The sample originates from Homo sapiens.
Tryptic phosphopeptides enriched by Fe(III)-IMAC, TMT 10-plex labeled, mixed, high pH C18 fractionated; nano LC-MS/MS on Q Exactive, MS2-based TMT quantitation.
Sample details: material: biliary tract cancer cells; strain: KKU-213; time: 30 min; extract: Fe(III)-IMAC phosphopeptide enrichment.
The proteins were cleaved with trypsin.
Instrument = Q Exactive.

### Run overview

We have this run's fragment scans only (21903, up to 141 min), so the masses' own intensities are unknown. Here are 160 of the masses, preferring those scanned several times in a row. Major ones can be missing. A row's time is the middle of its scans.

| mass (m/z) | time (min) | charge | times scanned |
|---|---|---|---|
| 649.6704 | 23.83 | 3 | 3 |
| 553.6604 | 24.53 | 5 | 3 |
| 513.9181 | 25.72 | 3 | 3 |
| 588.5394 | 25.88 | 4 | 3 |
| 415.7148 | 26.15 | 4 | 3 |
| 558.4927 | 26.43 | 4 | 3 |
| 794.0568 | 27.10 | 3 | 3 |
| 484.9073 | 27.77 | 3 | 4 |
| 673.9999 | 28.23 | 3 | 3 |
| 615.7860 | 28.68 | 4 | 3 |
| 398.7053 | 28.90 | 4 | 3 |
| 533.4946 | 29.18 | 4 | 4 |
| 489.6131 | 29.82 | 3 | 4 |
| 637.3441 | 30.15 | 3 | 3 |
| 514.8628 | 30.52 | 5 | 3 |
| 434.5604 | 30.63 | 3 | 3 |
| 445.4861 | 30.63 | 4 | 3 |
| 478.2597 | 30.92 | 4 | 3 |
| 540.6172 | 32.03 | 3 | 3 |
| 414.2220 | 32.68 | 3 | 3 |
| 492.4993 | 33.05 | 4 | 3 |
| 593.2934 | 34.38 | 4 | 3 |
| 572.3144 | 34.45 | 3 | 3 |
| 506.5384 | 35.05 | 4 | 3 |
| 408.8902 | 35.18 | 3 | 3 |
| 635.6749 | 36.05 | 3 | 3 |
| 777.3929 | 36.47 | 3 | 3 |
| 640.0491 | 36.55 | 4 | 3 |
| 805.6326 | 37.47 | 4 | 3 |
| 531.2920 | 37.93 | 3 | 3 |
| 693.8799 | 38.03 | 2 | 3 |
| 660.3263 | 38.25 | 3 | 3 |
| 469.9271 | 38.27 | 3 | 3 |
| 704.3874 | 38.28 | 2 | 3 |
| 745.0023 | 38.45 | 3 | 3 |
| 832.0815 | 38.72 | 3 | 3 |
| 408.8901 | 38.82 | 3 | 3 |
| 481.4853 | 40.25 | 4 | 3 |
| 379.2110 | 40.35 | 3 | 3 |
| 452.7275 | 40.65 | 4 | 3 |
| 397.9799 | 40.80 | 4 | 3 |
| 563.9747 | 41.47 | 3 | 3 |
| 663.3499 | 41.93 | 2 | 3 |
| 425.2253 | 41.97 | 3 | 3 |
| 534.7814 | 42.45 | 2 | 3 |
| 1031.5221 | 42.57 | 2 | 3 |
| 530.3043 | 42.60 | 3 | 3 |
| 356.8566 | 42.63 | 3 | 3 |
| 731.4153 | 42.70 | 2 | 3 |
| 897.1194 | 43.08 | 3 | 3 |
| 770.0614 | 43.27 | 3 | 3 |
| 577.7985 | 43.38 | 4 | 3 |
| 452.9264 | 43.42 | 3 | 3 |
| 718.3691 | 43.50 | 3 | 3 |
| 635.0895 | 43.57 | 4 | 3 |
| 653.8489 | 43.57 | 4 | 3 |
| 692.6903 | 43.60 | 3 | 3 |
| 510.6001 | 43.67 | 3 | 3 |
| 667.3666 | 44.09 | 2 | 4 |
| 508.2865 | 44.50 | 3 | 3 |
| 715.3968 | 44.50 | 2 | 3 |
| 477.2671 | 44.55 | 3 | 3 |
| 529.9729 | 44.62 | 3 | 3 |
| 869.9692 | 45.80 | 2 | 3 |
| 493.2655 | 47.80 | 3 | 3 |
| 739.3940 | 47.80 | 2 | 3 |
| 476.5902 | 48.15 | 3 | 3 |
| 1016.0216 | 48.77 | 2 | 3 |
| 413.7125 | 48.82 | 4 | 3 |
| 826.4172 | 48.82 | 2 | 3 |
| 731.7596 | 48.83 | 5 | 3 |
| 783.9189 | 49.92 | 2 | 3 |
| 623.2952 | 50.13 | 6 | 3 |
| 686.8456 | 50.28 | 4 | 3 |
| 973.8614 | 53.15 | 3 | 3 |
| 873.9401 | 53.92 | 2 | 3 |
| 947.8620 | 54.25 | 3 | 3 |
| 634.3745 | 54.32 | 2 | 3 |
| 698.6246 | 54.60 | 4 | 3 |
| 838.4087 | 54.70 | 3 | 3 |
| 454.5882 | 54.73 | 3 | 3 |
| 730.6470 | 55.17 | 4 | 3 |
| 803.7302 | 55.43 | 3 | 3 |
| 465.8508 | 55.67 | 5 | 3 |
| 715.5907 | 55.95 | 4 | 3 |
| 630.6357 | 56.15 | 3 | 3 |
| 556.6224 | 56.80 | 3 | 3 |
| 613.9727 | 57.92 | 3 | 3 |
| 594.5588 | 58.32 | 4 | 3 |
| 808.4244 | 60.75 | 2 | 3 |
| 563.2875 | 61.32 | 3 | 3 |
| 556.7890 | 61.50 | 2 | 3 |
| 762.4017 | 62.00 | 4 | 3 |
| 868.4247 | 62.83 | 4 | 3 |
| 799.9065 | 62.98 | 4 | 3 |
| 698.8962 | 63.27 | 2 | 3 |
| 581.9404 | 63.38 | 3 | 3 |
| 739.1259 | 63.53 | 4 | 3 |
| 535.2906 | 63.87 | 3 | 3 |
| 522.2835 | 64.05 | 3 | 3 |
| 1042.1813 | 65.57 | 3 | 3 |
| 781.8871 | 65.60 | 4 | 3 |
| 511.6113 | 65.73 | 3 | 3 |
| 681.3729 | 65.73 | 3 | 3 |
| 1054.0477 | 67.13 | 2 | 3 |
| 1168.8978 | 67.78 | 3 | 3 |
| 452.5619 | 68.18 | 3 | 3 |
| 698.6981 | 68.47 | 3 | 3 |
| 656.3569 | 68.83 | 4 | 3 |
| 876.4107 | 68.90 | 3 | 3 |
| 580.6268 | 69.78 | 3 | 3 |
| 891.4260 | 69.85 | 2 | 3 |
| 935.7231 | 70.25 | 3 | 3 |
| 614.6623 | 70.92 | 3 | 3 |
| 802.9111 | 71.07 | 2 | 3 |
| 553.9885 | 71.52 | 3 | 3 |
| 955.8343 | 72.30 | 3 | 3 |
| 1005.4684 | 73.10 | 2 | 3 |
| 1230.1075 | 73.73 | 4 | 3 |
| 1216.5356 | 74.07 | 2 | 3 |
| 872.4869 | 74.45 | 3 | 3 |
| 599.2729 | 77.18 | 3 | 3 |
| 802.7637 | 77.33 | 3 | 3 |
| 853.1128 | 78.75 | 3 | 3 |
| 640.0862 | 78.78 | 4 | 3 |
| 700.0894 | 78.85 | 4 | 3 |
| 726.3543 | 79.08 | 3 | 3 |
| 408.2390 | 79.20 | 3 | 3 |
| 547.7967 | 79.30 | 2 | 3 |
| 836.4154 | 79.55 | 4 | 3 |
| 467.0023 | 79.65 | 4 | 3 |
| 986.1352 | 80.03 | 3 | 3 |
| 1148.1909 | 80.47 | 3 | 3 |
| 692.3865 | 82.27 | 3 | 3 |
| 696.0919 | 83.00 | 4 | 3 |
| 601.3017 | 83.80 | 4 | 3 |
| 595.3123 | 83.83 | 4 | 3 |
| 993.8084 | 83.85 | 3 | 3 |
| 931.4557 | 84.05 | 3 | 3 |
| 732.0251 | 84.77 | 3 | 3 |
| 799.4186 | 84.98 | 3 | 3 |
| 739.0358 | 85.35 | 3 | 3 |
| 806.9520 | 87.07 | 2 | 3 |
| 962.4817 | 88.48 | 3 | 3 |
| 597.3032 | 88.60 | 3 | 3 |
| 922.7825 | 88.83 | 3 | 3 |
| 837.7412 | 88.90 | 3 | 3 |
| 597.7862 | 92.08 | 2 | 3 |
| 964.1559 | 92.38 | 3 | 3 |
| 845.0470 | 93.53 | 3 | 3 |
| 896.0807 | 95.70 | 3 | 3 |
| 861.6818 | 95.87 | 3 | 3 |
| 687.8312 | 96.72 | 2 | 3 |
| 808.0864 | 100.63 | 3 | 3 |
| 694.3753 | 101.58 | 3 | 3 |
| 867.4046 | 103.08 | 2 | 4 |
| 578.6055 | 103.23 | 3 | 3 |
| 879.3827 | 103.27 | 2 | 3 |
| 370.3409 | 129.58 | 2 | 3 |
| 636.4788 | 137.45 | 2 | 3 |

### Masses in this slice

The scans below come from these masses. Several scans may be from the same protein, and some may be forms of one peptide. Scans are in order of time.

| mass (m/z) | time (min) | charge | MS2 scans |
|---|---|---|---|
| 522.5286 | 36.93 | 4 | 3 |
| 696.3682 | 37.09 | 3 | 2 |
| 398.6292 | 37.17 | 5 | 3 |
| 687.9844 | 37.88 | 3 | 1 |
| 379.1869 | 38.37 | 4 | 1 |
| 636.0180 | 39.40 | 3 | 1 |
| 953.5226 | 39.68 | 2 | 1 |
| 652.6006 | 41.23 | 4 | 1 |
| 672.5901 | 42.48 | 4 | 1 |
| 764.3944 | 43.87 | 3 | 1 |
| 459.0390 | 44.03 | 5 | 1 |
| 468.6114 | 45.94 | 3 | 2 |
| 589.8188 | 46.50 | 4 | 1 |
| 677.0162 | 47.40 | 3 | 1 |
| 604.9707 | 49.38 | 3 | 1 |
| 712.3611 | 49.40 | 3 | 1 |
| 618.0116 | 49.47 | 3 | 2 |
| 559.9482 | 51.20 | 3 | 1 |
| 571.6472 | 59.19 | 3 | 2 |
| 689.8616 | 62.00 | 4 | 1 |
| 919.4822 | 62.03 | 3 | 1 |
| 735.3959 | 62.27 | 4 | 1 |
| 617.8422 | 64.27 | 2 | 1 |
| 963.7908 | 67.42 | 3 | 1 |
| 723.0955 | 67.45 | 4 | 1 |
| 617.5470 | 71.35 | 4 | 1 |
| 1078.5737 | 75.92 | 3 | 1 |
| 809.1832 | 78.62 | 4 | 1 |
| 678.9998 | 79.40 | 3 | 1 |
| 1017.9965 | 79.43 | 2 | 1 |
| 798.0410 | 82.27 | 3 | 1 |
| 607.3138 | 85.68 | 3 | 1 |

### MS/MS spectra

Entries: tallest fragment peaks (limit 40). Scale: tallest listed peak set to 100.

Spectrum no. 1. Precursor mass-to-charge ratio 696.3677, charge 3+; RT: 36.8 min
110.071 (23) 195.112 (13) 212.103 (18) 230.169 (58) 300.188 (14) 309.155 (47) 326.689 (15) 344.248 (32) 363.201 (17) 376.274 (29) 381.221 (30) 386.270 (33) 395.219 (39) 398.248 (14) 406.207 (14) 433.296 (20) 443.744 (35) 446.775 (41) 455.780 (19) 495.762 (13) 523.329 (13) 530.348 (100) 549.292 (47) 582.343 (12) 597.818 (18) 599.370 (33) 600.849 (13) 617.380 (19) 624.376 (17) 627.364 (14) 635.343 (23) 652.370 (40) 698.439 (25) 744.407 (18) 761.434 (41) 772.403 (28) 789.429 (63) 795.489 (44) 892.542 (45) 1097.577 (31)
Top hit: [TMT6plex]-RHEHPPNPPVS[Phospho]PGK[TMT6plex] (99%)
Protein: Activating transcription factor 7-interacting protein 1 (ATF7IP, Q6VMQ6)
Fragment matches: 530.348 y3, 789.429 b4, 230.169 intact tag, 309.155 internal-PPN, 549.292 b7++, 892.542 y7-H3PO4, 795.489 y6-H3PO4, 446.775 y7-H3PO4++, 761.434 a4, 652.370 b3, 395.219 b4++, 443.744 b5++, 599.370 y4-H3PO4, 386.270 b1, 1097.577 b7, 376.274 y1, 772.403 b4-NH3, 698.439 y5-H3PO4, 635.343 b3-NH3, 110.071 imm H, 433.296 y2, 597.818 b8++, 212.103 internal-PN, 624.376 a3, 326.689 b3++, 398.248 y6-H3PO4++, 406.207 internal-PPNP, 300.188 y4-H3PO4++, 495.762 y7++, 195.112 internal-PP, 600.849 y10-H3PO4++, 523.329 b2

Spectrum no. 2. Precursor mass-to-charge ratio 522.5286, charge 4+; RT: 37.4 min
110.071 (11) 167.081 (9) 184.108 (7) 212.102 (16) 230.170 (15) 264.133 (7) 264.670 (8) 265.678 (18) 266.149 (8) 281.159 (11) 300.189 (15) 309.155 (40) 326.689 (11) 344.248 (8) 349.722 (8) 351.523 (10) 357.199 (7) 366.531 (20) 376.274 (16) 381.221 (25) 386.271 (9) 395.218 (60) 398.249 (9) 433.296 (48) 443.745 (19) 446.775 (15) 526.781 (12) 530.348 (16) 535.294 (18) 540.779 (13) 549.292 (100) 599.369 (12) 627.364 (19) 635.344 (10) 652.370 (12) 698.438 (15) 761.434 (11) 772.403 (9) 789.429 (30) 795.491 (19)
The same neutral mass as scan 1, in a different charge state. Recurring here: scan 1's b3++, b4, b4++, b5++, b7++, y1, y2 and y3.
Top hit: [TMT6plex]-RHEHPPNPPVS[Phospho]PGK[TMT6plex] (99%)
Protein: Activating transcription factor 7-interacting protein 1 (ATF7IP, Q6VMQ6)
Fragment matches: 549.292 b7++, 395.218 b4++, 433.296 y2, 309.155 internal-PPN, 789.429 b4, 366.531 b7+++, 795.491 y6-H3PO4, 443.745 b5++, 265.678 y3++, 212.102 internal-PN, 530.348 y3, 376.274 y1, 230.170 intact tag, 300.189 y4-H3PO4++, 446.775 y7-H3PO4++, 698.438 y5-H3PO4, 540.779 b7-NH3++, 599.369 y4-H3PO4, 652.370 b3, 761.434 a4, 326.689 b3++, 110.071 imm H, 635.344 b3-NH3, 398.249 y6-H3PO4++, 386.271 b1, 772.403 b4-NH3, 349.722 y5-H3PO4++, 184.108 internal-PN-CO

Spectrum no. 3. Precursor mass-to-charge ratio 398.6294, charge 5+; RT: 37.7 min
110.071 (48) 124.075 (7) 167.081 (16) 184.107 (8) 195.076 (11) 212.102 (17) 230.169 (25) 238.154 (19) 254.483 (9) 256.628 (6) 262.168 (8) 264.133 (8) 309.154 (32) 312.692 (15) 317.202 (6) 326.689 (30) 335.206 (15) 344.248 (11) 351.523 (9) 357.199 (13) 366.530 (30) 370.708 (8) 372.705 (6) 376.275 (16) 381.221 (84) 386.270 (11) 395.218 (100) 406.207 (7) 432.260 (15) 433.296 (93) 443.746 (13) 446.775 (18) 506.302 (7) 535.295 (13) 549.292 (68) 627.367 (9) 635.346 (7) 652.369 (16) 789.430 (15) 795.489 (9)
Against scan 1, the neutral mass is about 97.97 Da lighter. Recurring here: that scan's b3, b3++, b4, b4++, b5++, b7++, y1 and y2. Moved by the same mass, divided by the ion's charge: that scan's y7++ to 446.775.
Top hit: [TMT6plex]-RHEHPPNPPVS[Dehydrated]PGK[TMT6plex] (85%); other (15%)
Protein: Activating transcription factor 7-interacting protein 1 (ATF7IP, Q6VMQ6)
Fragment matches: 395.218 b4++, 433.296 y2, 549.292 b7++, 110.071 imm H, 309.154 internal-PPN, 366.530 b7+++, 326.689 b3++, 230.169 intact tag, 446.775 y7++, 212.102 internal-PN, 376.275 y1, 167.081 internal-S[Dehydrated]P, 652.369 b3, 789.430 b4, 443.746 b5++, 386.270 b1, 795.489 y6, 262.168 b2++, 184.107 internal-PN-CO, 635.346 b3-NH3, 406.207 internal-PPNP, 506.302 b2-NH3

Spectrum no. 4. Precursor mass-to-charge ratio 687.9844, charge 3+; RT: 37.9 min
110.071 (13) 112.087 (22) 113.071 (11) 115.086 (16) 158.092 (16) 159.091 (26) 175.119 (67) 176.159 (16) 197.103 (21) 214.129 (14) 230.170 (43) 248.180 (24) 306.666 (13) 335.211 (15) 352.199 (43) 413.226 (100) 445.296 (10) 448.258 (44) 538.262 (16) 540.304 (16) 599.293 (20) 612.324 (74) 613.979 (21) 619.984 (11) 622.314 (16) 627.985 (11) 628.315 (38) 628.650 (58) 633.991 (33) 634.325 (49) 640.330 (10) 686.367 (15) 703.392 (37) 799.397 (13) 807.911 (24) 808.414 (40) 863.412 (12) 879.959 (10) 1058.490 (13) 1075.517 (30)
Top hit: [TMT6plex]-TRTDS[Phospho]TSDGRPAWM[Oxidation]R (40%); [TMT6plex]-TRTDSTS[Phospho]DGRPAWM[Oxidation]R (25%); [TMT6plex]-TRTDST[Phospho]SDGRPAWM[Oxidation]R (20%)
Protein: Cytoplasmic dynein 1 heavy chain 1 (DYNC1H1, Q14204)
Fragment matches (top candidate): 612.324 y5-CH4SO, 175.119 y1, 230.170 intact tag, 352.199 b4++, 703.392 b4, 1075.517 b8-H3PO4, 159.091 imm W, 112.087 imm R-NH3, 538.262 b8-H3PO4++, 158.092 y1-NH3, 686.367 b4-NH3, 1058.490 b7

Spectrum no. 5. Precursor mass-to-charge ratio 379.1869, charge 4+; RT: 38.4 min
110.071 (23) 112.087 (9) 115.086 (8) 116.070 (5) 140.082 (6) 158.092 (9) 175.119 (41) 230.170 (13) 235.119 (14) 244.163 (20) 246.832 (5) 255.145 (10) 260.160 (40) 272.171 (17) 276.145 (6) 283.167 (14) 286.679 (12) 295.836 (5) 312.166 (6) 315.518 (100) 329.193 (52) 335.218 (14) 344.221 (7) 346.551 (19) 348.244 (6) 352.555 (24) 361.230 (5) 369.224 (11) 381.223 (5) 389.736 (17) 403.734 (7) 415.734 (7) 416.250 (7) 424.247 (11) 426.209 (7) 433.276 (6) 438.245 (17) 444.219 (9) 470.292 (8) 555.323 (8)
Top hit: [TMT6plex]-WRPHS[Phospho]PDGPR (99%)
Protein: GRB10-interacting GYF protein 2 (GIGYF2, Q6Y7W6)
Fragment matches: 329.193 y3, 175.119 y1, 110.071 imm H, 438.245 b5-H3PO4++, 272.171 y2, 230.170 intact tag, 286.679 b2++, 255.145 y2-NH3, 444.219 y4, 158.092 y1-NH3, 112.087 imm R-NH3, 555.323 b2-NH3, 403.734 b4++, 416.250 b1, 426.209 y4-H2O, 312.166 y3-NH3

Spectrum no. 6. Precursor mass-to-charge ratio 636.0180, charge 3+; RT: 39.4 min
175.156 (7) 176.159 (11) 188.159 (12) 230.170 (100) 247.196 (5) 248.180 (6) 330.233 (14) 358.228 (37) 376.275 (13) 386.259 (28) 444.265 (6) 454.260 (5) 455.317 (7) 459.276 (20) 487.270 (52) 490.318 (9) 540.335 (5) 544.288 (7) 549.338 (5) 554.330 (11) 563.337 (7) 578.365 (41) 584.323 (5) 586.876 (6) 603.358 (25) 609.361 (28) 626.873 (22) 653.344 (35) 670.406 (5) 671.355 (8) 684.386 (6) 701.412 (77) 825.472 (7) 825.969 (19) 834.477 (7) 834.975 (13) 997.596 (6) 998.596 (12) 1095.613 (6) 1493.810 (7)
Top hit: [TMT6plex]-QEPS[Phospho]PK[TMT6plex]PNNK[TMT6plex] (99%)
Protein: Cleavage and polyadenylation specificity factor subunit 7 (CPSF7, Q8N684)
Fragment matches: 230.170 intact tag, 701.412 y4, 487.270 b2, 578.365 y6++, 358.228 b1, 653.344 b4-H3PO4, 603.358 p-H3PO4+++, 459.276 a2, 330.233 a1, 376.275 y1, 554.330 b6-H3PO4++, 490.318 y2, 455.317 internal-PK[TMT6plex], 684.386 y4-NH3, 584.323 b3

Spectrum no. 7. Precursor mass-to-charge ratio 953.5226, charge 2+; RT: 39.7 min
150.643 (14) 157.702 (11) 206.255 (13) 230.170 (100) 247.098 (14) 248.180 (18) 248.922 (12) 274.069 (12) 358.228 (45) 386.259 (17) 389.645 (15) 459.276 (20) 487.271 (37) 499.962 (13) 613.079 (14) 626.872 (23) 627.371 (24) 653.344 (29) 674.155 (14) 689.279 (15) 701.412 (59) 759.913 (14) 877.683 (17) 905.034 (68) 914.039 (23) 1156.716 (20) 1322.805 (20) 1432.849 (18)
Same neutral mass as scan 6, in a different charge state and at about the same time. The peaks in common include that scan's b1, b2 and y4.
Top hit: [TMT6plex]-QEPS[Phospho]PK[TMT6plex]PNNK[TMT6plex] (90%)
Protein: Cleavage and polyadenylation specificity factor subunit 7 (CPSF7, Q8N684)
Fragment matches: 230.170 intact tag, 701.412 y4, 358.228 b1, 487.271 b2, 653.344 b4-H3PO4, 459.276 a2

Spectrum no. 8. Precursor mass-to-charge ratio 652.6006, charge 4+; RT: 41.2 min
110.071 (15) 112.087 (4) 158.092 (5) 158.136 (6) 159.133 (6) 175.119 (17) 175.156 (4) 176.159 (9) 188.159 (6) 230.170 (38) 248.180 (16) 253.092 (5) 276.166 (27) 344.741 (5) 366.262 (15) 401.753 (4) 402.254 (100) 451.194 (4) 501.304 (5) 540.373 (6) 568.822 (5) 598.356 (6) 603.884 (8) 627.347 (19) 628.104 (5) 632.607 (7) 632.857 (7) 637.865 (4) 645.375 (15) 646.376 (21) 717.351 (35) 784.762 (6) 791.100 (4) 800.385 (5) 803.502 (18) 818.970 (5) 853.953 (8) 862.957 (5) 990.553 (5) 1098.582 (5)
Top hit: [TMT6plex]-TK[TMT6plex]DPTHDVK[TMT6plex]T[Phospho]PNTETR (98%)
Protein: Cytoskeleton-associated protein 2 (CKAP2, Q8WWK9)
Fragment matches: 402.254 b3++, 230.170 intact tag, 717.351 y6, 276.166 y2, 627.347 b7++, 803.502 b3, 175.119 y1, 110.071 imm H, 853.953 y13-H3PO4++, 158.092 y1-NH3, 501.304 b5++, 628.104 p-H3PO4++++, 253.092 internal-HD, 344.741 b2++, 800.385 y7-H3PO4, 451.194 internal-DPTH, 112.087 imm R-NH3

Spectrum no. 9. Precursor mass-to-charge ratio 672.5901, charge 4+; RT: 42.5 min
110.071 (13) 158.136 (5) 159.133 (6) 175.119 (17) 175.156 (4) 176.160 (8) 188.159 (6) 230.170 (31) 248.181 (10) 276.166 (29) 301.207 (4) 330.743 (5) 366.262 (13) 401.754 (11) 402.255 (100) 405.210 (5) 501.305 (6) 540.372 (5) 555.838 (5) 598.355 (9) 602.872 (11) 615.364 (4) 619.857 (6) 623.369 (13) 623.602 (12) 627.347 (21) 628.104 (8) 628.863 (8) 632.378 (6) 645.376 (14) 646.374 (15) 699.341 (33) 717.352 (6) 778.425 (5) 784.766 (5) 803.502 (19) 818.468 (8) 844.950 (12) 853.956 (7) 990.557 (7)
Compared with scan 8, this peptide measures about 79.96 Da heavier. The peaks in common include that scan's b3, b3++, b5++, b7++, y1 and y2.
Top hit: [TMT6plex]-TK[TMT6plex]DPTHDVK[TMT6plex]T[Phospho]PNT[Phospho]ETR (85%); other (15%)
Protein: Cytoskeleton-associated protein 2 (CKAP2, Q8WWK9)
Fragment matches: 402.255 b3++, 699.341 y6-H3PO4, 230.170 intact tag, 276.166 y2, 627.347 b7++, 803.502 b3, 175.119 y1, 110.071 imm H, 501.305 b5++, 405.210 y3

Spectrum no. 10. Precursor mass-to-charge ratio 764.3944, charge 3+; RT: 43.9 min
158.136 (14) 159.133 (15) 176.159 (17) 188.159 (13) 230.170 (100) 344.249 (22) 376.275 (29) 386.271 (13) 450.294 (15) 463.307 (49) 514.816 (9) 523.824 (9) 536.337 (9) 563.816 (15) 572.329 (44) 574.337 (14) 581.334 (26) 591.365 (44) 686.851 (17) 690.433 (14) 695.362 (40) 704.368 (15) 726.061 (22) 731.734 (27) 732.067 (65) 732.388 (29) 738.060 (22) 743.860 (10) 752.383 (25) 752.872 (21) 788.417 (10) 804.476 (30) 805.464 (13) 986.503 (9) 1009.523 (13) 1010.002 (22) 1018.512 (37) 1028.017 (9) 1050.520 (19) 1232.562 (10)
Top hit: [TMT6plex]-RSK[TMT6plex]S[Phospho]EDMDNVQSK[TMT6plex] (70%); [TMT6plex]-RS[Phospho]K[TMT6plex]SEDMDNVQSK[TMT6plex] (30%)
Protein: Activating transcription factor 7-interacting protein 1 (ATF7IP, Q6VMQ6)
Fragment matches (top candidate): 230.170 intact tag, 732.067 p-H3PO4+++ isotope, 463.307 y2, 591.365 y3, 572.329 b6-H3PO4++, 695.362 b8-H3PO4++, 804.476 y5, 376.275 y1, 731.734 p-H3PO4+++, 752.383 b9-H3PO4++, 450.294 b4-H3PO4++, 690.433 y4, 574.337 y3-NH3, 386.271 b1, 514.816 b5-H3PO4++

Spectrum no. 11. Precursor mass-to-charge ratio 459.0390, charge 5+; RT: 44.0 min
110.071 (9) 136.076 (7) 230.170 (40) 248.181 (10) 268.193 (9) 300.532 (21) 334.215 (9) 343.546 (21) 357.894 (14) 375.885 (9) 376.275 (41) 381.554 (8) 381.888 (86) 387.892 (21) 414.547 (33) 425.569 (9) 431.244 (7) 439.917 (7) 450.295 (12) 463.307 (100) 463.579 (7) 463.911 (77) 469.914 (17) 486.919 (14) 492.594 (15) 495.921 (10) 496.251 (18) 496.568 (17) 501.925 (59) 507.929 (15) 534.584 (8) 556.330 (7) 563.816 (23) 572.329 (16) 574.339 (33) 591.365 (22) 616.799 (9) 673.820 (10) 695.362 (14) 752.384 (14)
Top hit: [TMT6plex]-RSK[TMT6plex]S[Phospho]EDMDNVQSK[TMT6plex] (55%); [TMT6plex]-RS[Phospho]K[TMT6plex]SEDMDNVQSK[TMT6plex] (40%)
Protein: Activating transcription factor 7-interacting protein 1 (ATF7IP, Q6VMQ6)
Fragment matches (top candidate): 463.307 y2, 376.275 y1, 230.170 intact tag, 574.339 y3-NH3, 414.547 b6+++, 591.365 y3, 496.568 b8+++, 572.329 b6-H3PO4++, 695.362 b8-H3PO4++, 752.384 b9-H3PO4++, 450.295 b4-H3PO4++, 534.584 b9+++

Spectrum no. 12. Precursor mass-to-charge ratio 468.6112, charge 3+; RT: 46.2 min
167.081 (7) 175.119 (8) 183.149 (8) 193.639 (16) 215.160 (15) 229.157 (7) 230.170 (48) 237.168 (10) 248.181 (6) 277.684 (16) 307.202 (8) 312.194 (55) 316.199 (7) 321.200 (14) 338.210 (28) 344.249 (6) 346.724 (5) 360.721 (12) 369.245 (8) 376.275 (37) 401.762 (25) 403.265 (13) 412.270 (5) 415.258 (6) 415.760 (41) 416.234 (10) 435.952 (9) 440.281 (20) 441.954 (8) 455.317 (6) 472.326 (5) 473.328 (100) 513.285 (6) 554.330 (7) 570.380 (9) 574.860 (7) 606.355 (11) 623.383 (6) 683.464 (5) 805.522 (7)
Top hit: [TMT6plex]-RAPS[Phospho]PLPK[TMT6plex] (99%)
Protein: Ubiquitin-associated domain-containing protein 1 (UBAC1, Q9BSL1)
Fragment matches: 473.328 y2, 312.194 b4-H3PO4++, 230.170 intact tag, 376.275 y1, 440.281 b2-NH3, 193.639 b1++, 277.684 b3++, 360.721 b5-H3PO4++, 237.168 y2++, 435.952 p-H3PO4+++, 229.157 b2++, 623.383 b4-H3PO4, 455.317 y2-H2O, 683.464 y4

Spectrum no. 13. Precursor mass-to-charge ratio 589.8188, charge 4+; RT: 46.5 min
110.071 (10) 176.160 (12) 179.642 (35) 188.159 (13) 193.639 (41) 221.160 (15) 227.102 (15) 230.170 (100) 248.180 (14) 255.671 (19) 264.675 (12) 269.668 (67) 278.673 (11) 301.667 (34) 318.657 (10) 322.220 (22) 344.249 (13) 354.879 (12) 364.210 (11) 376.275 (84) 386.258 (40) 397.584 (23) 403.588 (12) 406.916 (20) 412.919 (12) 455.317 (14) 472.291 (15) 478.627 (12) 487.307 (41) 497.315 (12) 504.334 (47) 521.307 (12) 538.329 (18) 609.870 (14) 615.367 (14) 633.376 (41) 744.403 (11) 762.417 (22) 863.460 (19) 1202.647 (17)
Top hit: [TMT6plex]-RM[Oxidation]S[Phospho]PK[TMT6plex]PELTEEQK[TMT6plex] (99%)
Protein: Centrin-2 (CETN2, P41208)
Fragment matches: 230.170 intact tag, 376.275 y1, 504.334 y2, 633.376 y3, 193.639 b1++, 487.307 y2-NH3, 301.667 b3-H3PO4++, 762.417 y4, 863.460 y5, 1202.647 y8, 615.367 y3-H2O, 744.403 y4-H2O

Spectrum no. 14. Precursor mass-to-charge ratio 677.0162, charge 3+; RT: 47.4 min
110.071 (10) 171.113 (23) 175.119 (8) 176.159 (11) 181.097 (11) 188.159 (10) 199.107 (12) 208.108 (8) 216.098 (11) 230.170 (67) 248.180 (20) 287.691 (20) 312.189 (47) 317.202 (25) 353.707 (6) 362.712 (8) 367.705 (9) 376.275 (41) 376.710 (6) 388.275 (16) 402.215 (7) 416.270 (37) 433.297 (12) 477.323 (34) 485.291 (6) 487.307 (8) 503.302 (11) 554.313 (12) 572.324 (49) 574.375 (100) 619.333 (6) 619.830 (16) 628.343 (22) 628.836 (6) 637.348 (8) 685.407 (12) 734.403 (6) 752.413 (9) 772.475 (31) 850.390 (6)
Top hit: [TMT6plex]-SVSS[Phospho]PTSSNTPTPTK[TMT6plex] (98%)
Protein: Cytospin-B (SPECC1, Q5M775)
Fragment matches: 574.375 y3, 230.170 intact tag, 572.324 b4-H3PO4, 376.275 y1, 416.270 b2, 477.323 y2, 772.475 y5, 317.202 b1, 171.113 internal-PT-CO, 287.691 y3++, 388.275 a2, 199.107 internal-PT, 181.097 internal-PT-H2O, 503.302 b3, 216.098 internal-NT, 485.291 b3-H2O, 850.390 b6-H2O

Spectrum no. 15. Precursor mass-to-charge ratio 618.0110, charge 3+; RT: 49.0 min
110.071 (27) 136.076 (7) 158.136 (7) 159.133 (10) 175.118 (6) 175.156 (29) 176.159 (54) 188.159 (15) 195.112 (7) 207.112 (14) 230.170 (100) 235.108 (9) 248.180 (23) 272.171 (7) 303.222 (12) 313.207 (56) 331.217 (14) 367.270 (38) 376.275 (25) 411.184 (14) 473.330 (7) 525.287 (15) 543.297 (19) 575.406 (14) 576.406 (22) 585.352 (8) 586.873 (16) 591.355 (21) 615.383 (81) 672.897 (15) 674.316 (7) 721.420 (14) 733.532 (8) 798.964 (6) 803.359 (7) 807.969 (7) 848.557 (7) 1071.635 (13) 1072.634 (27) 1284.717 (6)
Top hit: [TMT6plex]-T[Phospho]PN[Deamidated]GPNIDK[TMT6plex]K[TMT6plex] (90%)
Protein: Heat shock protein 105 kDa (HSPH1, Q92598)
Fragment matches: 230.170 intact tag, 615.383 y7++, 367.270 y2++, 376.275 y1, 586.873 y6++, 525.287 b3-H3PO4, 672.897 y8++, 721.420 y9++, 411.184 b1, 585.352 p-H3PO4+++, 733.532 y2, 848.557 y3

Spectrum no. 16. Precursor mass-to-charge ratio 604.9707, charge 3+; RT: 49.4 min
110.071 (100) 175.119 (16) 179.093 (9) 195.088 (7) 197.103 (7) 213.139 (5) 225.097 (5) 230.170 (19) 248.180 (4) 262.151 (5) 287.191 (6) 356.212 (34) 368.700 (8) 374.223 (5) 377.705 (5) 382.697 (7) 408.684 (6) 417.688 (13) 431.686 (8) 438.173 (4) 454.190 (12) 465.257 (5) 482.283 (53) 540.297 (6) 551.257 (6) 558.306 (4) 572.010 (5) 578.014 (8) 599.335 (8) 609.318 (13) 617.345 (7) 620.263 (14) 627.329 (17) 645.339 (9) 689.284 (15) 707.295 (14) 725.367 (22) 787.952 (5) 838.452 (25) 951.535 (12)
Top hit: [TMT6plex]-GS[Phospho]PSSHLLGADHGLR (90%); [TMT6plex]-GSPSS[Phospho]HLLGADHGLR (5%)
Protein: Pre-mRNA-processing factor 40 homolog B (PRPF40B, Q6NWY9)
Fragment matches (top candidate): 110.071 imm H, 482.283 y4, 356.212 b2-H3PO4, 838.452 y8, 725.367 y7, 230.170 intact tag, 627.329 b5-H3PO4, 175.119 y1, 620.263 b4-H2O, 707.295 b5-H2O, 454.190 b2, 951.535 y9, 431.686 b6++, 197.103 internal-SH-CO, 195.088 internal-HG, 382.697 b6-H3PO4++, 287.191 b1, 540.297 b4-H3PO4, 465.257 y4-NH3, 225.097 internal-SH

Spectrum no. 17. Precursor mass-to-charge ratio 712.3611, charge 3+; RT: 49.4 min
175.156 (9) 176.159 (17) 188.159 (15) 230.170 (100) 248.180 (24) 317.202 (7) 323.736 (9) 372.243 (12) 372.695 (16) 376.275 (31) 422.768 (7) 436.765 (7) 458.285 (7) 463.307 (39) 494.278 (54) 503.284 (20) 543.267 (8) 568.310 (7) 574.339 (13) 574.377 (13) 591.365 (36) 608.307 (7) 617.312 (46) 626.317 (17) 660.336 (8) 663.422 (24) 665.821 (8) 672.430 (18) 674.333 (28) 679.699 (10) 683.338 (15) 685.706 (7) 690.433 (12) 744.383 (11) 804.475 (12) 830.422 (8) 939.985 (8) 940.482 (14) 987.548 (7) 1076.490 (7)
Top hit: [TMT6plex]-SK[TMT6plex]S[Phospho]EDMDNVQSK[TMT6plex] (95%); [TMT6plex]-S[Phospho]K[TMT6plex]SEDMDNVQSK[TMT6plex] (5%)
Protein: Activating transcription factor 7-interacting protein 1 (ATF7IP, Q6VMQ6)
Fragment matches (top candidate): 230.170 intact tag, 494.278 b5-H3PO4++, 617.312 b7-H3PO4++, 463.307 y2, 591.365 y3, 376.275 y1, 674.333 b8-H3PO4++, 574.339 y3-NH3, 804.475 y5, 372.243 b3-H3PO4++, 690.433 y4, 679.699 p-H3PO4+++, 543.267 b5++, 436.765 b4-H3PO4++, 317.202 b1, 987.548 b5-H3PO4

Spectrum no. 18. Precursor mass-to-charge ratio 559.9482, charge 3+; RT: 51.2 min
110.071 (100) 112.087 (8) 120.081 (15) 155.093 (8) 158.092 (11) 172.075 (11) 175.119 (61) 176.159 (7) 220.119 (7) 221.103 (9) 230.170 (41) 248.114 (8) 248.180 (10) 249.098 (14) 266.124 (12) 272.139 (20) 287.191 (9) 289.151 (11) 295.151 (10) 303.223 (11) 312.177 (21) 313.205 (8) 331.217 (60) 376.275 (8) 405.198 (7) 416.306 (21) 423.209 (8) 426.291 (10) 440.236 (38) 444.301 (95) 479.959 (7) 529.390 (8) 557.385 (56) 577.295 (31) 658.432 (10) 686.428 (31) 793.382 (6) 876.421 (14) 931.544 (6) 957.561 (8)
Top hit: [TMT6plex]-TILETS[Phospho]FHQHR (90%); [TMT6plex]-TILET[Phospho]SFHQHR (10%)
Protein: Cytospin-B (SPECC1, Q5M775)
Fragment matches (top candidate): 110.071 imm H, 444.301 b2, 175.119 y1, 331.217 b1, 557.385 b3, 230.170 intact tag, 440.236 y3, 686.428 b4, 577.295 y4, 312.177 y2, 416.306 a2, 120.081 imm F, 266.124 internal-HQ, 303.223 a1, 289.151 y4++, 158.092 y1-NH3, 658.432 a4, 426.291 b2-H2O, 295.151 y2-NH3, 529.390 a3, 423.209 y3-NH3, 112.087 imm R-NH3, 793.382 y6-H3PO4

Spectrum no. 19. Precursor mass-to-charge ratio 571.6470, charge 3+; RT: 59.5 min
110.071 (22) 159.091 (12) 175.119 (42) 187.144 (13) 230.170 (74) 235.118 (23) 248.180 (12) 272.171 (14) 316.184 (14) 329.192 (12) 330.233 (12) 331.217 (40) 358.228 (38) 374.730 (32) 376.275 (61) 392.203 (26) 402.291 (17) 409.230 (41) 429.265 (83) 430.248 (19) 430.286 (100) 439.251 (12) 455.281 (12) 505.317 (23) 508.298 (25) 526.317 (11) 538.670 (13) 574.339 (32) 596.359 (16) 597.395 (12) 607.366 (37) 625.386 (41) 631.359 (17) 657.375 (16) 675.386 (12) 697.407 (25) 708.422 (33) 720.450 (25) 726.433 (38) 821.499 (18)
Top hit: [TMT6plex]-TVPST[Phospho]PTLVVPHR (50%); [TMT6plex]-TVPS[Phospho]TPTLVVPHR (50%)
Protein: Nucleoprotein TPR (TPR, P12270)
Fragment matches (top candidate): 430.286 b2, 230.170 intact tag, 175.119 y1, 409.230 y3, 331.217 b1, 607.366 y5, 392.203 y3-NH3, 697.407 b5-H3PO4, 720.450 y6, 508.298 y4, 110.071 imm H, 821.499 y7, 402.291 a2, 596.359 b4-H2O

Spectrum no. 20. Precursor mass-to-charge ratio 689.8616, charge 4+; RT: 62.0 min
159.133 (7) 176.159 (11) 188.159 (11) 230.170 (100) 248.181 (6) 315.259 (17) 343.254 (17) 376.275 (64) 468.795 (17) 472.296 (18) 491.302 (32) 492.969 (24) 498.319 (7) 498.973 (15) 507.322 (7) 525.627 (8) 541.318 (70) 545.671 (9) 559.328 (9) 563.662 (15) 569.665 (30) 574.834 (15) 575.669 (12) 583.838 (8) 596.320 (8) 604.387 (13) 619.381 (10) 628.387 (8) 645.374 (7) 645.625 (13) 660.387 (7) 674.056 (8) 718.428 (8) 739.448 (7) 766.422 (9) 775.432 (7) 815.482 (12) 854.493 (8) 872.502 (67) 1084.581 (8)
Top hit: [TMT6plex]-IES[Phospho]PK[TMT6plex]LERT[Phospho]PN[Deamidated]GPNIDK[TMT6plex] (90%)
Protein: Heat shock protein 105 kDa (HSPH1, Q92598)
Fragment matches: 230.170 intact tag, 541.318 b3-H3PO4, 872.502 y6, 376.275 y1, 491.302 y2, 472.296 b2, 315.259 a1, 343.254 b1, 604.387 y3, 815.482 y5, 619.381 b7-H3PO4++, 718.428 y4, 1084.581 y8, 854.493 y6-H2O, 498.319 b5-H3PO4++

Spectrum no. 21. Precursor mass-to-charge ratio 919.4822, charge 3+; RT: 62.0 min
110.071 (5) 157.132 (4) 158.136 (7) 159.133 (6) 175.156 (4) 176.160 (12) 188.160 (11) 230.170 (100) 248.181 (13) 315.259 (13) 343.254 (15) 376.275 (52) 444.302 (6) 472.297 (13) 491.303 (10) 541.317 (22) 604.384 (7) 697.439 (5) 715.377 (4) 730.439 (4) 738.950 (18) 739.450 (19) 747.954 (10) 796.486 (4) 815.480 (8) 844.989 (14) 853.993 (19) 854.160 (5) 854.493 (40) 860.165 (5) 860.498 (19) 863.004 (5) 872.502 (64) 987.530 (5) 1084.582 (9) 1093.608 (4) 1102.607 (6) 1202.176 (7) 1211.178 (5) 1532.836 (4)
Same neutral mass as scan 20, in a different charge state and at about the same time. Recurring here: that scan's b1, b2, y1, y2, y3, y5, y6 and y8.
Top hit: [TMT6plex]-IES[Phospho]PK[TMT6plex]LERT[Phospho]PN[Deamidated]GPNIDK[TMT6plex] (90%)
Protein: Heat shock protein 105 kDa (HSPH1, Q92598)
Fragment matches: 230.170 intact tag, 872.502 y6, 376.275 y1, 854.493 y6-H2O, 541.317 b3-H3PO4, 343.254 b1, 472.297 b2, 315.259 a1, 491.303 y2, 1084.582 y8, 815.480 y5, 604.384 y3, 444.302 a2, 987.530 y7, 697.439 internal-PK[TMT6plex]LE, 1093.608 b5

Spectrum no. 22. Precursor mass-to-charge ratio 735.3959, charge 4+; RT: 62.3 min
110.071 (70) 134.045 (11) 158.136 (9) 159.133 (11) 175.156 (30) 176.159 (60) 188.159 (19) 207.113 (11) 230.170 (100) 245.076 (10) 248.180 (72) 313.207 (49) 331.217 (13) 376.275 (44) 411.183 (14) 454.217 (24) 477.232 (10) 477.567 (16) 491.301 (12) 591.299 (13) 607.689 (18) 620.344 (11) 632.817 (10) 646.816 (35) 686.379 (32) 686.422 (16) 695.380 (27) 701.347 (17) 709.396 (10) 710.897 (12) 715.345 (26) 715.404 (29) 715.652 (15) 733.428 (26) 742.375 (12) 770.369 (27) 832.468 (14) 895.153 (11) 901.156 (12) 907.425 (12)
Top hit: [TMT6plex]-T[Phospho]PNGPNIDK[TMT6plex]K[TMT6plex]EEDLEDK[TMT6plex] (90%)
Protein: Heat shock protein 105 kDa (HSPH1, Q92598)
Fragment matches: 230.170 intact tag, 376.275 y1, 733.428 y4, 607.689 y9+++, 411.183 b1, 491.301 y2, 710.897 p-H3PO4++++, 620.344 y3

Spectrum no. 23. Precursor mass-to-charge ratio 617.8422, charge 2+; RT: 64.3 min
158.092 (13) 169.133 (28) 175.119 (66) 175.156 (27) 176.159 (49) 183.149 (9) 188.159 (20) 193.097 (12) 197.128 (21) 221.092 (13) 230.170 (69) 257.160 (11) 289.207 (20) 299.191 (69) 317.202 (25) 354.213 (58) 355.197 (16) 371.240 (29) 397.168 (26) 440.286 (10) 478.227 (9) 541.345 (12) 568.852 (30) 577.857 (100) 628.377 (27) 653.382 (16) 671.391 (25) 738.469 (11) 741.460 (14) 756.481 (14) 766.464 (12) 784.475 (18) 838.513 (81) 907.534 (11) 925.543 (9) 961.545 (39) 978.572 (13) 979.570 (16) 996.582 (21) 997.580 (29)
Top hit: [TMT6plex]-S[Phospho]PLSGIPVR (99%)
Protein: Cytospin-B (SPECC1, Q5M775)
Fragment matches: 838.513 y8, 230.170 intact tag, 175.119 y1, 354.213 y3-NH3, 568.852 p-H3PO4++, 371.240 y3, 628.377 y6, 397.168 b1, 653.382 b5-H3PO4, 355.197 internal-PLSG, 741.460 y7, 158.092 y1-NH3, 541.345 y5, 766.464 b6-H3PO4, 257.160 y2-NH3

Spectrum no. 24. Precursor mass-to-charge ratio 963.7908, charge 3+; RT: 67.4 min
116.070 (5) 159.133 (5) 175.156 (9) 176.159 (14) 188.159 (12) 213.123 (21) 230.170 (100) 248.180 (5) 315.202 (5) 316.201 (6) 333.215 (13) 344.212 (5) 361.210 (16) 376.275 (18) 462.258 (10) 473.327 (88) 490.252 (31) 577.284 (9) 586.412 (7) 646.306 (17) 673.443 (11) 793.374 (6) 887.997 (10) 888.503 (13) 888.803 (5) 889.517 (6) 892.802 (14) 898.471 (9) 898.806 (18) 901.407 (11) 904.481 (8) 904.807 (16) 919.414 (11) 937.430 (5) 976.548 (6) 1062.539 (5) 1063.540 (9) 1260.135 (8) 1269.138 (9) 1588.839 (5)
Top hit: [TMT6plex]-MESS[Phospho]FGS[Phospho]PSK[TMT6plex]QESSESLPK[TMT6plex] (55%); [TMT6plex]-MESSFGS[Phospho]PS[Phospho]K[TMT6plex]QESSESLPK[TMT6plex] (25%); [TMT6plex]-MESS[Phospho]FGSPS[Phospho]K[TMT6plex]QESSESLPK[TMT6plex] (15%)
Protein: Activating transcription factor 7-interacting protein 1 (ATF7IP, Q6VMQ6)
Fragment matches (top candidate): 230.170 intact tag, 473.327 y2, 490.252 b2, 376.275 y1, 646.306 b4-H3PO4, 361.210 b1, 333.215 a1, 888.503 y12++ isotope, 673.443 y4, 887.997 y12++, 462.258 a2, 577.284 b3, 586.412 y3, 793.374 b5-H3PO4, 889.517 y6, 976.548 y7

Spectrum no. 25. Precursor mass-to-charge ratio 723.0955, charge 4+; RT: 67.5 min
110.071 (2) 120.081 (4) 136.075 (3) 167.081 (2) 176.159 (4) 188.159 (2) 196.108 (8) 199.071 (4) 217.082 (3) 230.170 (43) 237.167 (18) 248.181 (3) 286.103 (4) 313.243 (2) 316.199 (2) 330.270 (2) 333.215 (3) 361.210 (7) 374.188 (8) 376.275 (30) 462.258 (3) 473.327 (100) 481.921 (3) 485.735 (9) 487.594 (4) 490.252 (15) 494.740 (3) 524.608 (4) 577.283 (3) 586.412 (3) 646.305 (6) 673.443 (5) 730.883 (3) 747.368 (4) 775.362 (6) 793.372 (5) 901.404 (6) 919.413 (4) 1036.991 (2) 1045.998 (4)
Top hit: [TMT6plex]-MESS[Phospho]FGS[Phospho]PSK[TMT6plex]QESSESLPK[TMT6plex] (45%); [TMT6plex]-MESSFGS[Phospho]PSK[TMT6plex]QES[Phospho]SESLPK[TMT6plex] (10%); [TMT6plex]-MESS[Phospho]FGSPSK[TMT6plex]QES[Phospho]SESLPK[TMT6plex] (10%); [TMT6plex]-MESSFGS[Phospho]PSK[TMT6plex]QESS[Phospho]ESLPK[TMT6plex] (5%); other (30%)
Protein: Activating transcription factor 7-interacting protein 1 (ATF7IP, Q6VMQ6), if the peptide is right
Fragment matches (top candidate): 473.327 y2, 230.170 intact tag, 376.275 y1, 237.167 y2++, 490.252 b2, 361.210 b1, 646.305 b4-H3PO4, 793.372 b5-H3PO4, 673.443 y4, 199.071 internal-ES-H2O, 120.081 imm F, 462.258 a2, 577.283 b3, 217.082 internal-ES, 333.215 a1, 586.412 y3

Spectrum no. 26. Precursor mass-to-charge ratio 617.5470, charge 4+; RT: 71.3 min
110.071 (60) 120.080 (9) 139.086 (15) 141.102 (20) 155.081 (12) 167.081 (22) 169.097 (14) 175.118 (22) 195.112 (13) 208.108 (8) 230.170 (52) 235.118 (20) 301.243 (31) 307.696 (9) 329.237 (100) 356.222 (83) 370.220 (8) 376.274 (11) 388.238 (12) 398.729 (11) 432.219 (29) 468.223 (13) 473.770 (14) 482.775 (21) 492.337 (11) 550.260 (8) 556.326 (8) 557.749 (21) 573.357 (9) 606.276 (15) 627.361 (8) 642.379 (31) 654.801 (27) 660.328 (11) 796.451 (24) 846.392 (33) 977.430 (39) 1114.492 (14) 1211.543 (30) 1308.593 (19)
Top hit: [TMT6plex]-VPFS[Phospho]PGPAPPPHMGELDQER (99%)
Protein: GRB10-interacting GYF protein 2 (GIGYF2, Q6Y7W6)
Fragment matches: 329.237 b1, 110.071 imm H, 230.170 intact tag, 977.430 y8, 846.392 y7, 301.243 a1, 642.379 b4-H3PO4, 1211.543 y10, 432.219 y3, 654.801 y11++, 796.451 b6-H3PO4, 175.118 y1, 557.749 y9++, 235.118 internal-PH, 141.102 internal-PA-CO, 1308.593 y11, 606.276 y10++, 1114.492 y9, 169.097 internal-PA, 195.112 internal-PP, 155.081 internal-PG, 660.328 y5, 120.080 imm F, 573.357 b3

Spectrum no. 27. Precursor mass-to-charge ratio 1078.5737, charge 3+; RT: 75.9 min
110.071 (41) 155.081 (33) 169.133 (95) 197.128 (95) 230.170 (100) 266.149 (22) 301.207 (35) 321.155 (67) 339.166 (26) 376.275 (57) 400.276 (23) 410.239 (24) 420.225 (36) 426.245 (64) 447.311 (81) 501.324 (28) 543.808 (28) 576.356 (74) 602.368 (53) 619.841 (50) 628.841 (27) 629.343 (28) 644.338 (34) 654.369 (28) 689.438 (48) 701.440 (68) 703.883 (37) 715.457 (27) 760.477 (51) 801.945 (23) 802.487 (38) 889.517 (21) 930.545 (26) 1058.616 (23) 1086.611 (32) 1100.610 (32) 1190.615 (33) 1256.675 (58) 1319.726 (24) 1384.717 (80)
Top hit: [TMT6plex]-RPSTSQTVST[Phospho]PAPVPVIESTEAIEAK[TMT6plex] (75%); [TMT6plex]-RPSTSQTVS[Phospho]TPAPVPVIESTEAIEAK[TMT6plex] (15%)
Protein: Nucleoprotein TPR (TPR, P12270)
Fragment matches (top candidate): 230.170 intact tag, 447.311 y2, 576.356 y3, 1256.675 b10-H3PO4, 376.275 y1, 760.477 y5, 689.438 y4, 1086.611 b8, 654.369 b4-NH3, 629.343 b10-H3PO4++ isotope, 543.808 b8++, 628.841 b10-H3PO4++, 1319.726 y10, 1058.616 a8, 266.149 internal-PAP, 889.517 y6

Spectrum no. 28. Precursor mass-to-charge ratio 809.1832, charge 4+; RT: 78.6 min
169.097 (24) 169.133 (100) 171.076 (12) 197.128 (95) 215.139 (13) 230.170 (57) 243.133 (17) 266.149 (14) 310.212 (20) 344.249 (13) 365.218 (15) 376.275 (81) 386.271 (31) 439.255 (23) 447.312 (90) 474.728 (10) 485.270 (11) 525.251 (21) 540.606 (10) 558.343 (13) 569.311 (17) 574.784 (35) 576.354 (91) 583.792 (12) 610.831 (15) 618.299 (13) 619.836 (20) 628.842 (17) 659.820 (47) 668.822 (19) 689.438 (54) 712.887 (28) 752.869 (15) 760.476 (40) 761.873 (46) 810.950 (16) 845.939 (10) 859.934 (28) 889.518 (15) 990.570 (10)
Top hit: [TMT6plex]-RPSTS[Phospho]QTVSTPAPVPVIESTEAIEAK[TMT6plex] (35%); [TMT6plex]-RPSTSQT[Phospho]VSTPAPVPVIESTEAIEAK[TMT6plex] (25%); [TMT6plex]-RPS[Phospho]TSQTVSTPAPVPVIESTEAIEAK[TMT6plex] (20%); [TMT6plex]-RPST[Phospho]SQTVSTPAPVPVIESTEAIEAK[TMT6plex] (15%)
Protein: Nucleoprotein TPR (TPR, P12270)
Fragment matches (top candidate): 169.133 internal-PV-CO, 197.128 internal-PV, 576.354 y3, 447.312 y2, 376.275 y1, 230.170 intact tag, 689.438 y4, 761.873 b12++, 760.476 y5, 574.784 b8-H2O++, 386.271 b1, 712.887 b12-H3PO4++, 859.934 b14++, 169.097 internal-PA, 439.255 internal-PVIE, 525.251 b7-H2O++, 310.212 internal-PVI, 668.822 b10-H2O++, 243.133 internal-IE, 628.842 b10-H3PO4++, 810.950 b14-H3PO4++, 889.518 y6, 365.218 internal-PAPV, 752.869 b12-H2O++, 266.149 internal-PAP, 558.343 y3-H2O, 618.299 b9-H2O++, 215.139 internal-IE-CO, 583.792 b8++, 485.270 b7-H3PO4++, 990.570 y7, 474.728 b6-H2O++

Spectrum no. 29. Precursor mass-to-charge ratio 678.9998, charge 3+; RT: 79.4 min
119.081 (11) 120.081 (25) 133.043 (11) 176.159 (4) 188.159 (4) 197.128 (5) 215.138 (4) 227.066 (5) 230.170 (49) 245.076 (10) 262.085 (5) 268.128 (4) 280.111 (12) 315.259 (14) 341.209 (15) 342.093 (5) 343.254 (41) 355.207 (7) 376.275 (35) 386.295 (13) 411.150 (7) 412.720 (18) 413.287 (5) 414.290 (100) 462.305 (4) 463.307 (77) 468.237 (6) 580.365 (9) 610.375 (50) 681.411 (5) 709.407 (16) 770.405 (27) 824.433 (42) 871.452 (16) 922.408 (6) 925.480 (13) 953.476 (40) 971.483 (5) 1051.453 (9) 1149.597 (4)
Top hit: [TMT6plex]-LAPS[Phospho]EDELTC[Carbamidomethyl]FSK[TMT6plex] (99%)
Protein: Activating transcription factor 7-interacting protein 1 (ATF7IP, Q6VMQ6)
Fragment matches: 414.290 b2, 463.307 y2, 610.375 y3, 230.170 intact tag, 824.433 b6-H3PO4, 343.254 b1, 953.476 b7-H3PO4, 376.275 y1, 770.405 y4, 120.081 imm F, 871.452 y5, 709.407 b5-H3PO4, 315.259 a1, 386.295 a2, 133.043 imm C(cam), 245.076 internal-ED, 1051.453 b7, 580.365 b4-H3PO4, 922.408 b6, 262.085 internal-TC[Carbamidomethyl], 227.066 internal-ED-H2O, 197.128 internal-LT-H2O, 215.138 internal-LT

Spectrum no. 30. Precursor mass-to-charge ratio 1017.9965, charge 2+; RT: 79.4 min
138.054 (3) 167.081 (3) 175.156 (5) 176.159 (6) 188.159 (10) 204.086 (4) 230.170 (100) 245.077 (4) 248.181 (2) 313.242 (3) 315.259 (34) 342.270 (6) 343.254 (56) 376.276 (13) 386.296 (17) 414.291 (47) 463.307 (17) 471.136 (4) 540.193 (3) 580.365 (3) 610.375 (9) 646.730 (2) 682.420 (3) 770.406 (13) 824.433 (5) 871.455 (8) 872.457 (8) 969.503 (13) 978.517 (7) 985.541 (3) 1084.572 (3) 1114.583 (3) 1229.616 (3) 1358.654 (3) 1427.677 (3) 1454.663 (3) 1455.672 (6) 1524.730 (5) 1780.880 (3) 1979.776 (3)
Same neutral mass as scan 29, in a different charge state and at about the same time. Shared peaks include scan 29's b1, b2, y1, y2, y3, y4 and y5.
Top hit: [TMT6plex]-LAPS[Phospho]EDELTC[Carbamidomethyl]FSK[TMT6plex] (98%)
Protein: Activating transcription factor 7-interacting protein 1 (ATF7IP, Q6VMQ6)
Fragment matches: 230.170 intact tag, 343.254 b1, 414.291 b2, 315.259 a1, 386.296 a2, 463.307 y2, 376.276 y1, 770.406 y4, 610.375 y3, 872.457 y5 isotope, 871.455 y5, 824.433 b6-H3PO4, 245.077 internal-ED, 580.365 b4-H3PO4

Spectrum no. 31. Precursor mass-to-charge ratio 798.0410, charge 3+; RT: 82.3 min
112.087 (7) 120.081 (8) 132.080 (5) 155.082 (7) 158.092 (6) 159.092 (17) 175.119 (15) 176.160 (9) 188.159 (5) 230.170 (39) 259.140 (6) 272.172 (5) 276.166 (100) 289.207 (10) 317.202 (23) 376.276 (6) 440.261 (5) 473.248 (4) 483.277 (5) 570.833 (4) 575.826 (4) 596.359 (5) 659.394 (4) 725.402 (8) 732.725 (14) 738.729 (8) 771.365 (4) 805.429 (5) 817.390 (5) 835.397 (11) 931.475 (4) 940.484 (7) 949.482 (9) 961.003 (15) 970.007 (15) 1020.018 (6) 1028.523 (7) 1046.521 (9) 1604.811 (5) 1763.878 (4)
Top hit: [TMT6plex]-SPS[Phospho]LESLS[Phospho]RPPSLGFGDTR (45%); [TMT6plex]-SPS[Phospho]LES[Phospho]LSRPPSLGFGDTR (35%); other (20%)
Protein: Cytospin-B (SPECC1, Q5M775), if the peptide is right
Fragment matches (top candidate): 276.166 y2, 230.170 intact tag, 317.202 b1, 175.119 y1, 835.397 y8-NH3, 289.207 a1, 949.482 y9, 1046.521 y10, 120.081 imm F, 725.402 b5-H3PO4, 1028.523 y10-H2O, 112.087 imm R-NH3, 259.140 y2-NH3, 158.092 y1-NH3, 483.277 b3-H3PO4, 596.359 b4-H3PO4

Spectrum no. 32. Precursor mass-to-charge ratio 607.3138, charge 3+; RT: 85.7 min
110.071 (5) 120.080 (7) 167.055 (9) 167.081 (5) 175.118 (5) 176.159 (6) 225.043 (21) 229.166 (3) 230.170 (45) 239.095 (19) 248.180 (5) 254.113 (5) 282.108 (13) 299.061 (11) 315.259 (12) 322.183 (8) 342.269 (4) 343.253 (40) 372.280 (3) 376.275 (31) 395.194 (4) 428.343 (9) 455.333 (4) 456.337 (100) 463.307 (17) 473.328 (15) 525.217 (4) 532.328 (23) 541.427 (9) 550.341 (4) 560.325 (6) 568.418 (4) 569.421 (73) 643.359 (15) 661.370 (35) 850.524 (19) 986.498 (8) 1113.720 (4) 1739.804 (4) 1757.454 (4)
Top hit: [TMT6plex]-ILIPS[Phospho]DIES[Phospho]SK[TMT6plex] (99%)
Protein: NK-tumor recognition protein (NKTR, P30414)
Fragment matches: 456.337 b2, 569.421 b3, 230.170 intact tag, 343.253 b1, 661.370 y4-H3PO4, 376.275 y1, 532.328 y3-H3PO4, 850.524 b6-H3PO4, 463.307 y2, 315.259 a1, 541.427 a3, 428.343 a2

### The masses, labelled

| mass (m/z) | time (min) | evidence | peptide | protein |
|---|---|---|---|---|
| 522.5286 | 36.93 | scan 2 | [TMT6plex]-RHEHPPNPPVS[Phospho]PGK[TMT6plex] | ATF7IP |
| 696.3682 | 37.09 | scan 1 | [TMT6plex]-RHEHPPNPPVS[Phospho]PGK[TMT6plex] | ATF7IP |
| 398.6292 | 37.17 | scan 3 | [TMT6plex]-RHEHPPNPPVS[Dehydrated]PGK[TMT6plex] | ATF7IP |
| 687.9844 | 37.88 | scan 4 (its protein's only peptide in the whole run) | [TMT6plex]-TRTDS[Phospho]TSDGRPAWM[Oxidation]R (site uncertain) | DYNC1H1 (rests on one peptide) |
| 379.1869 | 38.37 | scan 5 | [TMT6plex]-WRPHS[Phospho]PDGPR | GIGYF2 |
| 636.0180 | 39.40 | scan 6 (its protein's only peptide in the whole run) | [TMT6plex]-QEPS[Phospho]PK[TMT6plex]PNNK[TMT6plex] | CPSF7 (rests on one peptide) |
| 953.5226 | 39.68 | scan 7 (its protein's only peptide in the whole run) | [TMT6plex]-QEPS[Phospho]PK[TMT6plex]PNNK[TMT6plex] | CPSF7 (rests on one peptide) |
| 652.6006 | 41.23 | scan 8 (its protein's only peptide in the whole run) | [TMT6plex]-TK[TMT6plex]DPTHDVK[TMT6plex]T[Phospho]PNTETR | CKAP2 (rests on one peptide) |
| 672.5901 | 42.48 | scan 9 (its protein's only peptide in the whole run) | [TMT6plex]-TK[TMT6plex]DPTHDVK[TMT6plex]T[Phospho]PNT[Phospho]ETR | CKAP2 (rests on one peptide) |
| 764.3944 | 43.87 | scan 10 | [TMT6plex]-RSK[TMT6plex]S[Phospho]EDMDNVQSK[TMT6plex] (site uncertain) | ATF7IP |
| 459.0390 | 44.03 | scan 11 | [TMT6plex]-RSK[TMT6plex]S[Phospho]EDMDNVQSK[TMT6plex] (site uncertain) | ATF7IP |
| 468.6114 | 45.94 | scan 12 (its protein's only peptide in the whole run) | [TMT6plex]-RAPS[Phospho]PLPK[TMT6plex] | UBAC1 (rests on one peptide) |
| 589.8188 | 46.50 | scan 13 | [TMT6plex]-RM[Oxidation]S[Phospho]PK[TMT6plex]PELTEEQK[TMT6plex] | CETN2 |
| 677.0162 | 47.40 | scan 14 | [TMT6plex]-SVSS[Phospho]PTSSNTPTPTK[TMT6plex] | SPECC1 |
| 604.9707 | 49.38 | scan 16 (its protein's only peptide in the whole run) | [TMT6plex]-GS[Phospho]PSSHLLGADHGLR (site uncertain) | PRPF40B (rests on one peptide) |
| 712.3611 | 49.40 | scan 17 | [TMT6plex]-SK[TMT6plex]S[Phospho]EDMDNVQSK[TMT6plex] (site uncertain) | ATF7IP |
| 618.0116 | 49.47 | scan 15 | [TMT6plex]-T[Phospho]PN[Deamidated]GPNIDK[TMT6plex]K[TMT6plex] | HSPH1 |
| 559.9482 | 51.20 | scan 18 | [TMT6plex]-TILETS[Phospho]FHQHR (site uncertain) | SPECC1 |
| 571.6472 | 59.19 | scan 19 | [TMT6plex]-TVPST[Phospho]PTLVVPHR (site uncertain) | TPR |
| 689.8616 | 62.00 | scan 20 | [TMT6plex]-IES[Phospho]PK[TMT6plex]LERT[Phospho]PN[Deamidated]GPNIDK[TMT6plex] | HSPH1 |
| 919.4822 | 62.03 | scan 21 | [TMT6plex]-IES[Phospho]PK[TMT6plex]LERT[Phospho]PN[Deamidated]GPNIDK[TMT6plex] | HSPH1 |
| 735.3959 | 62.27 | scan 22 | [TMT6plex]-T[Phospho]PNGPNIDK[TMT6plex]K[TMT6plex]EEDLEDK[TMT6plex] | HSPH1 |
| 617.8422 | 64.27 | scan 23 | [TMT6plex]-S[Phospho]PLSGIPVR | SPECC1 |
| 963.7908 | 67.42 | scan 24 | [TMT6plex]-MESS[Phospho]FGS[Phospho]PSK[TMT6plex]QESSESLPK[TMT6plex] (site uncertain) | ATF7IP |
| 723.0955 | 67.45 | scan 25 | [TMT6plex]-MESS[Phospho]FGS[Phospho]PSK[TMT6plex]QESSESLPK[TMT6plex] (only a guess) | ATF7IP, if the peptide is right |
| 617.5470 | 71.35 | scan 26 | [TMT6plex]-VPFS[Phospho]PGPAPPPHMGELDQER | GIGYF2 |
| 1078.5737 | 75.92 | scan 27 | [TMT6plex]-RPSTSQTVST[Phospho]PAPVPVIESTEAIEAK[TMT6plex] (site uncertain) | TPR |
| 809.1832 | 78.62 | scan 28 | [TMT6plex]-RPSTS[Phospho]QTVSTPAPVPVIESTEAIEAK[TMT6plex] (site uncertain) | TPR |
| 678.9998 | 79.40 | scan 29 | [TMT6plex]-LAPS[Phospho]EDELTC[Carbamidomethyl]FSK[TMT6plex] | ATF7IP |
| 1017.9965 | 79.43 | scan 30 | [TMT6plex]-LAPS[Phospho]EDELTC[Carbamidomethyl]FSK[TMT6plex] | ATF7IP |
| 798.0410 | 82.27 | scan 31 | [TMT6plex]-SPS[Phospho]LESLS[Phospho]RPPSLGFGDTR (only a guess) | SPECC1, if the peptide is right |
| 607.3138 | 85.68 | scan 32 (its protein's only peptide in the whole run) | [TMT6plex]-ILIPS[Phospho]DIES[Phospho]SK[TMT6plex] | NKTR (rests on one peptide) |

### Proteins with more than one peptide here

- Scans 1, 2, 3, 10, 11, 17, 24, 29 and 30: 5 peptides of Activating transcription factor 7-interacting protein 1 (ATF7IP, Q6VMQ6). These scans cover residues 442-454, 471-489, 556-568 and 663-676 of its 1270 residues. Scan 25 may belong here too.
- Scans 5 and 26: 2 peptides of GRB10-interacting GYF protein 2 (GIGYF2, Q6Y7W6). These scans cover residues 232-241 and 590-609 of its 1299 residues.
- Scans 14, 18 and 23: 3 peptides of Cytospin-B (SPECC1, Q5M775). These scans cover residues 131-145, 420-430 and 847-855 of its 1068 residues. Scan 31 may belong here too.
- Scans 15, 20, 21 and 22: 3 peptides of Heat shock protein 105 kDa (HSPH1, Q92598). These scans cover residues 807-831 of its 858 residues.
- Scans 19, 27 and 28: 2 peptides of Nucleoprotein TPR (TPR, P12270). These scans cover residues 644-669 and 2133-2145 of its 2363 residues.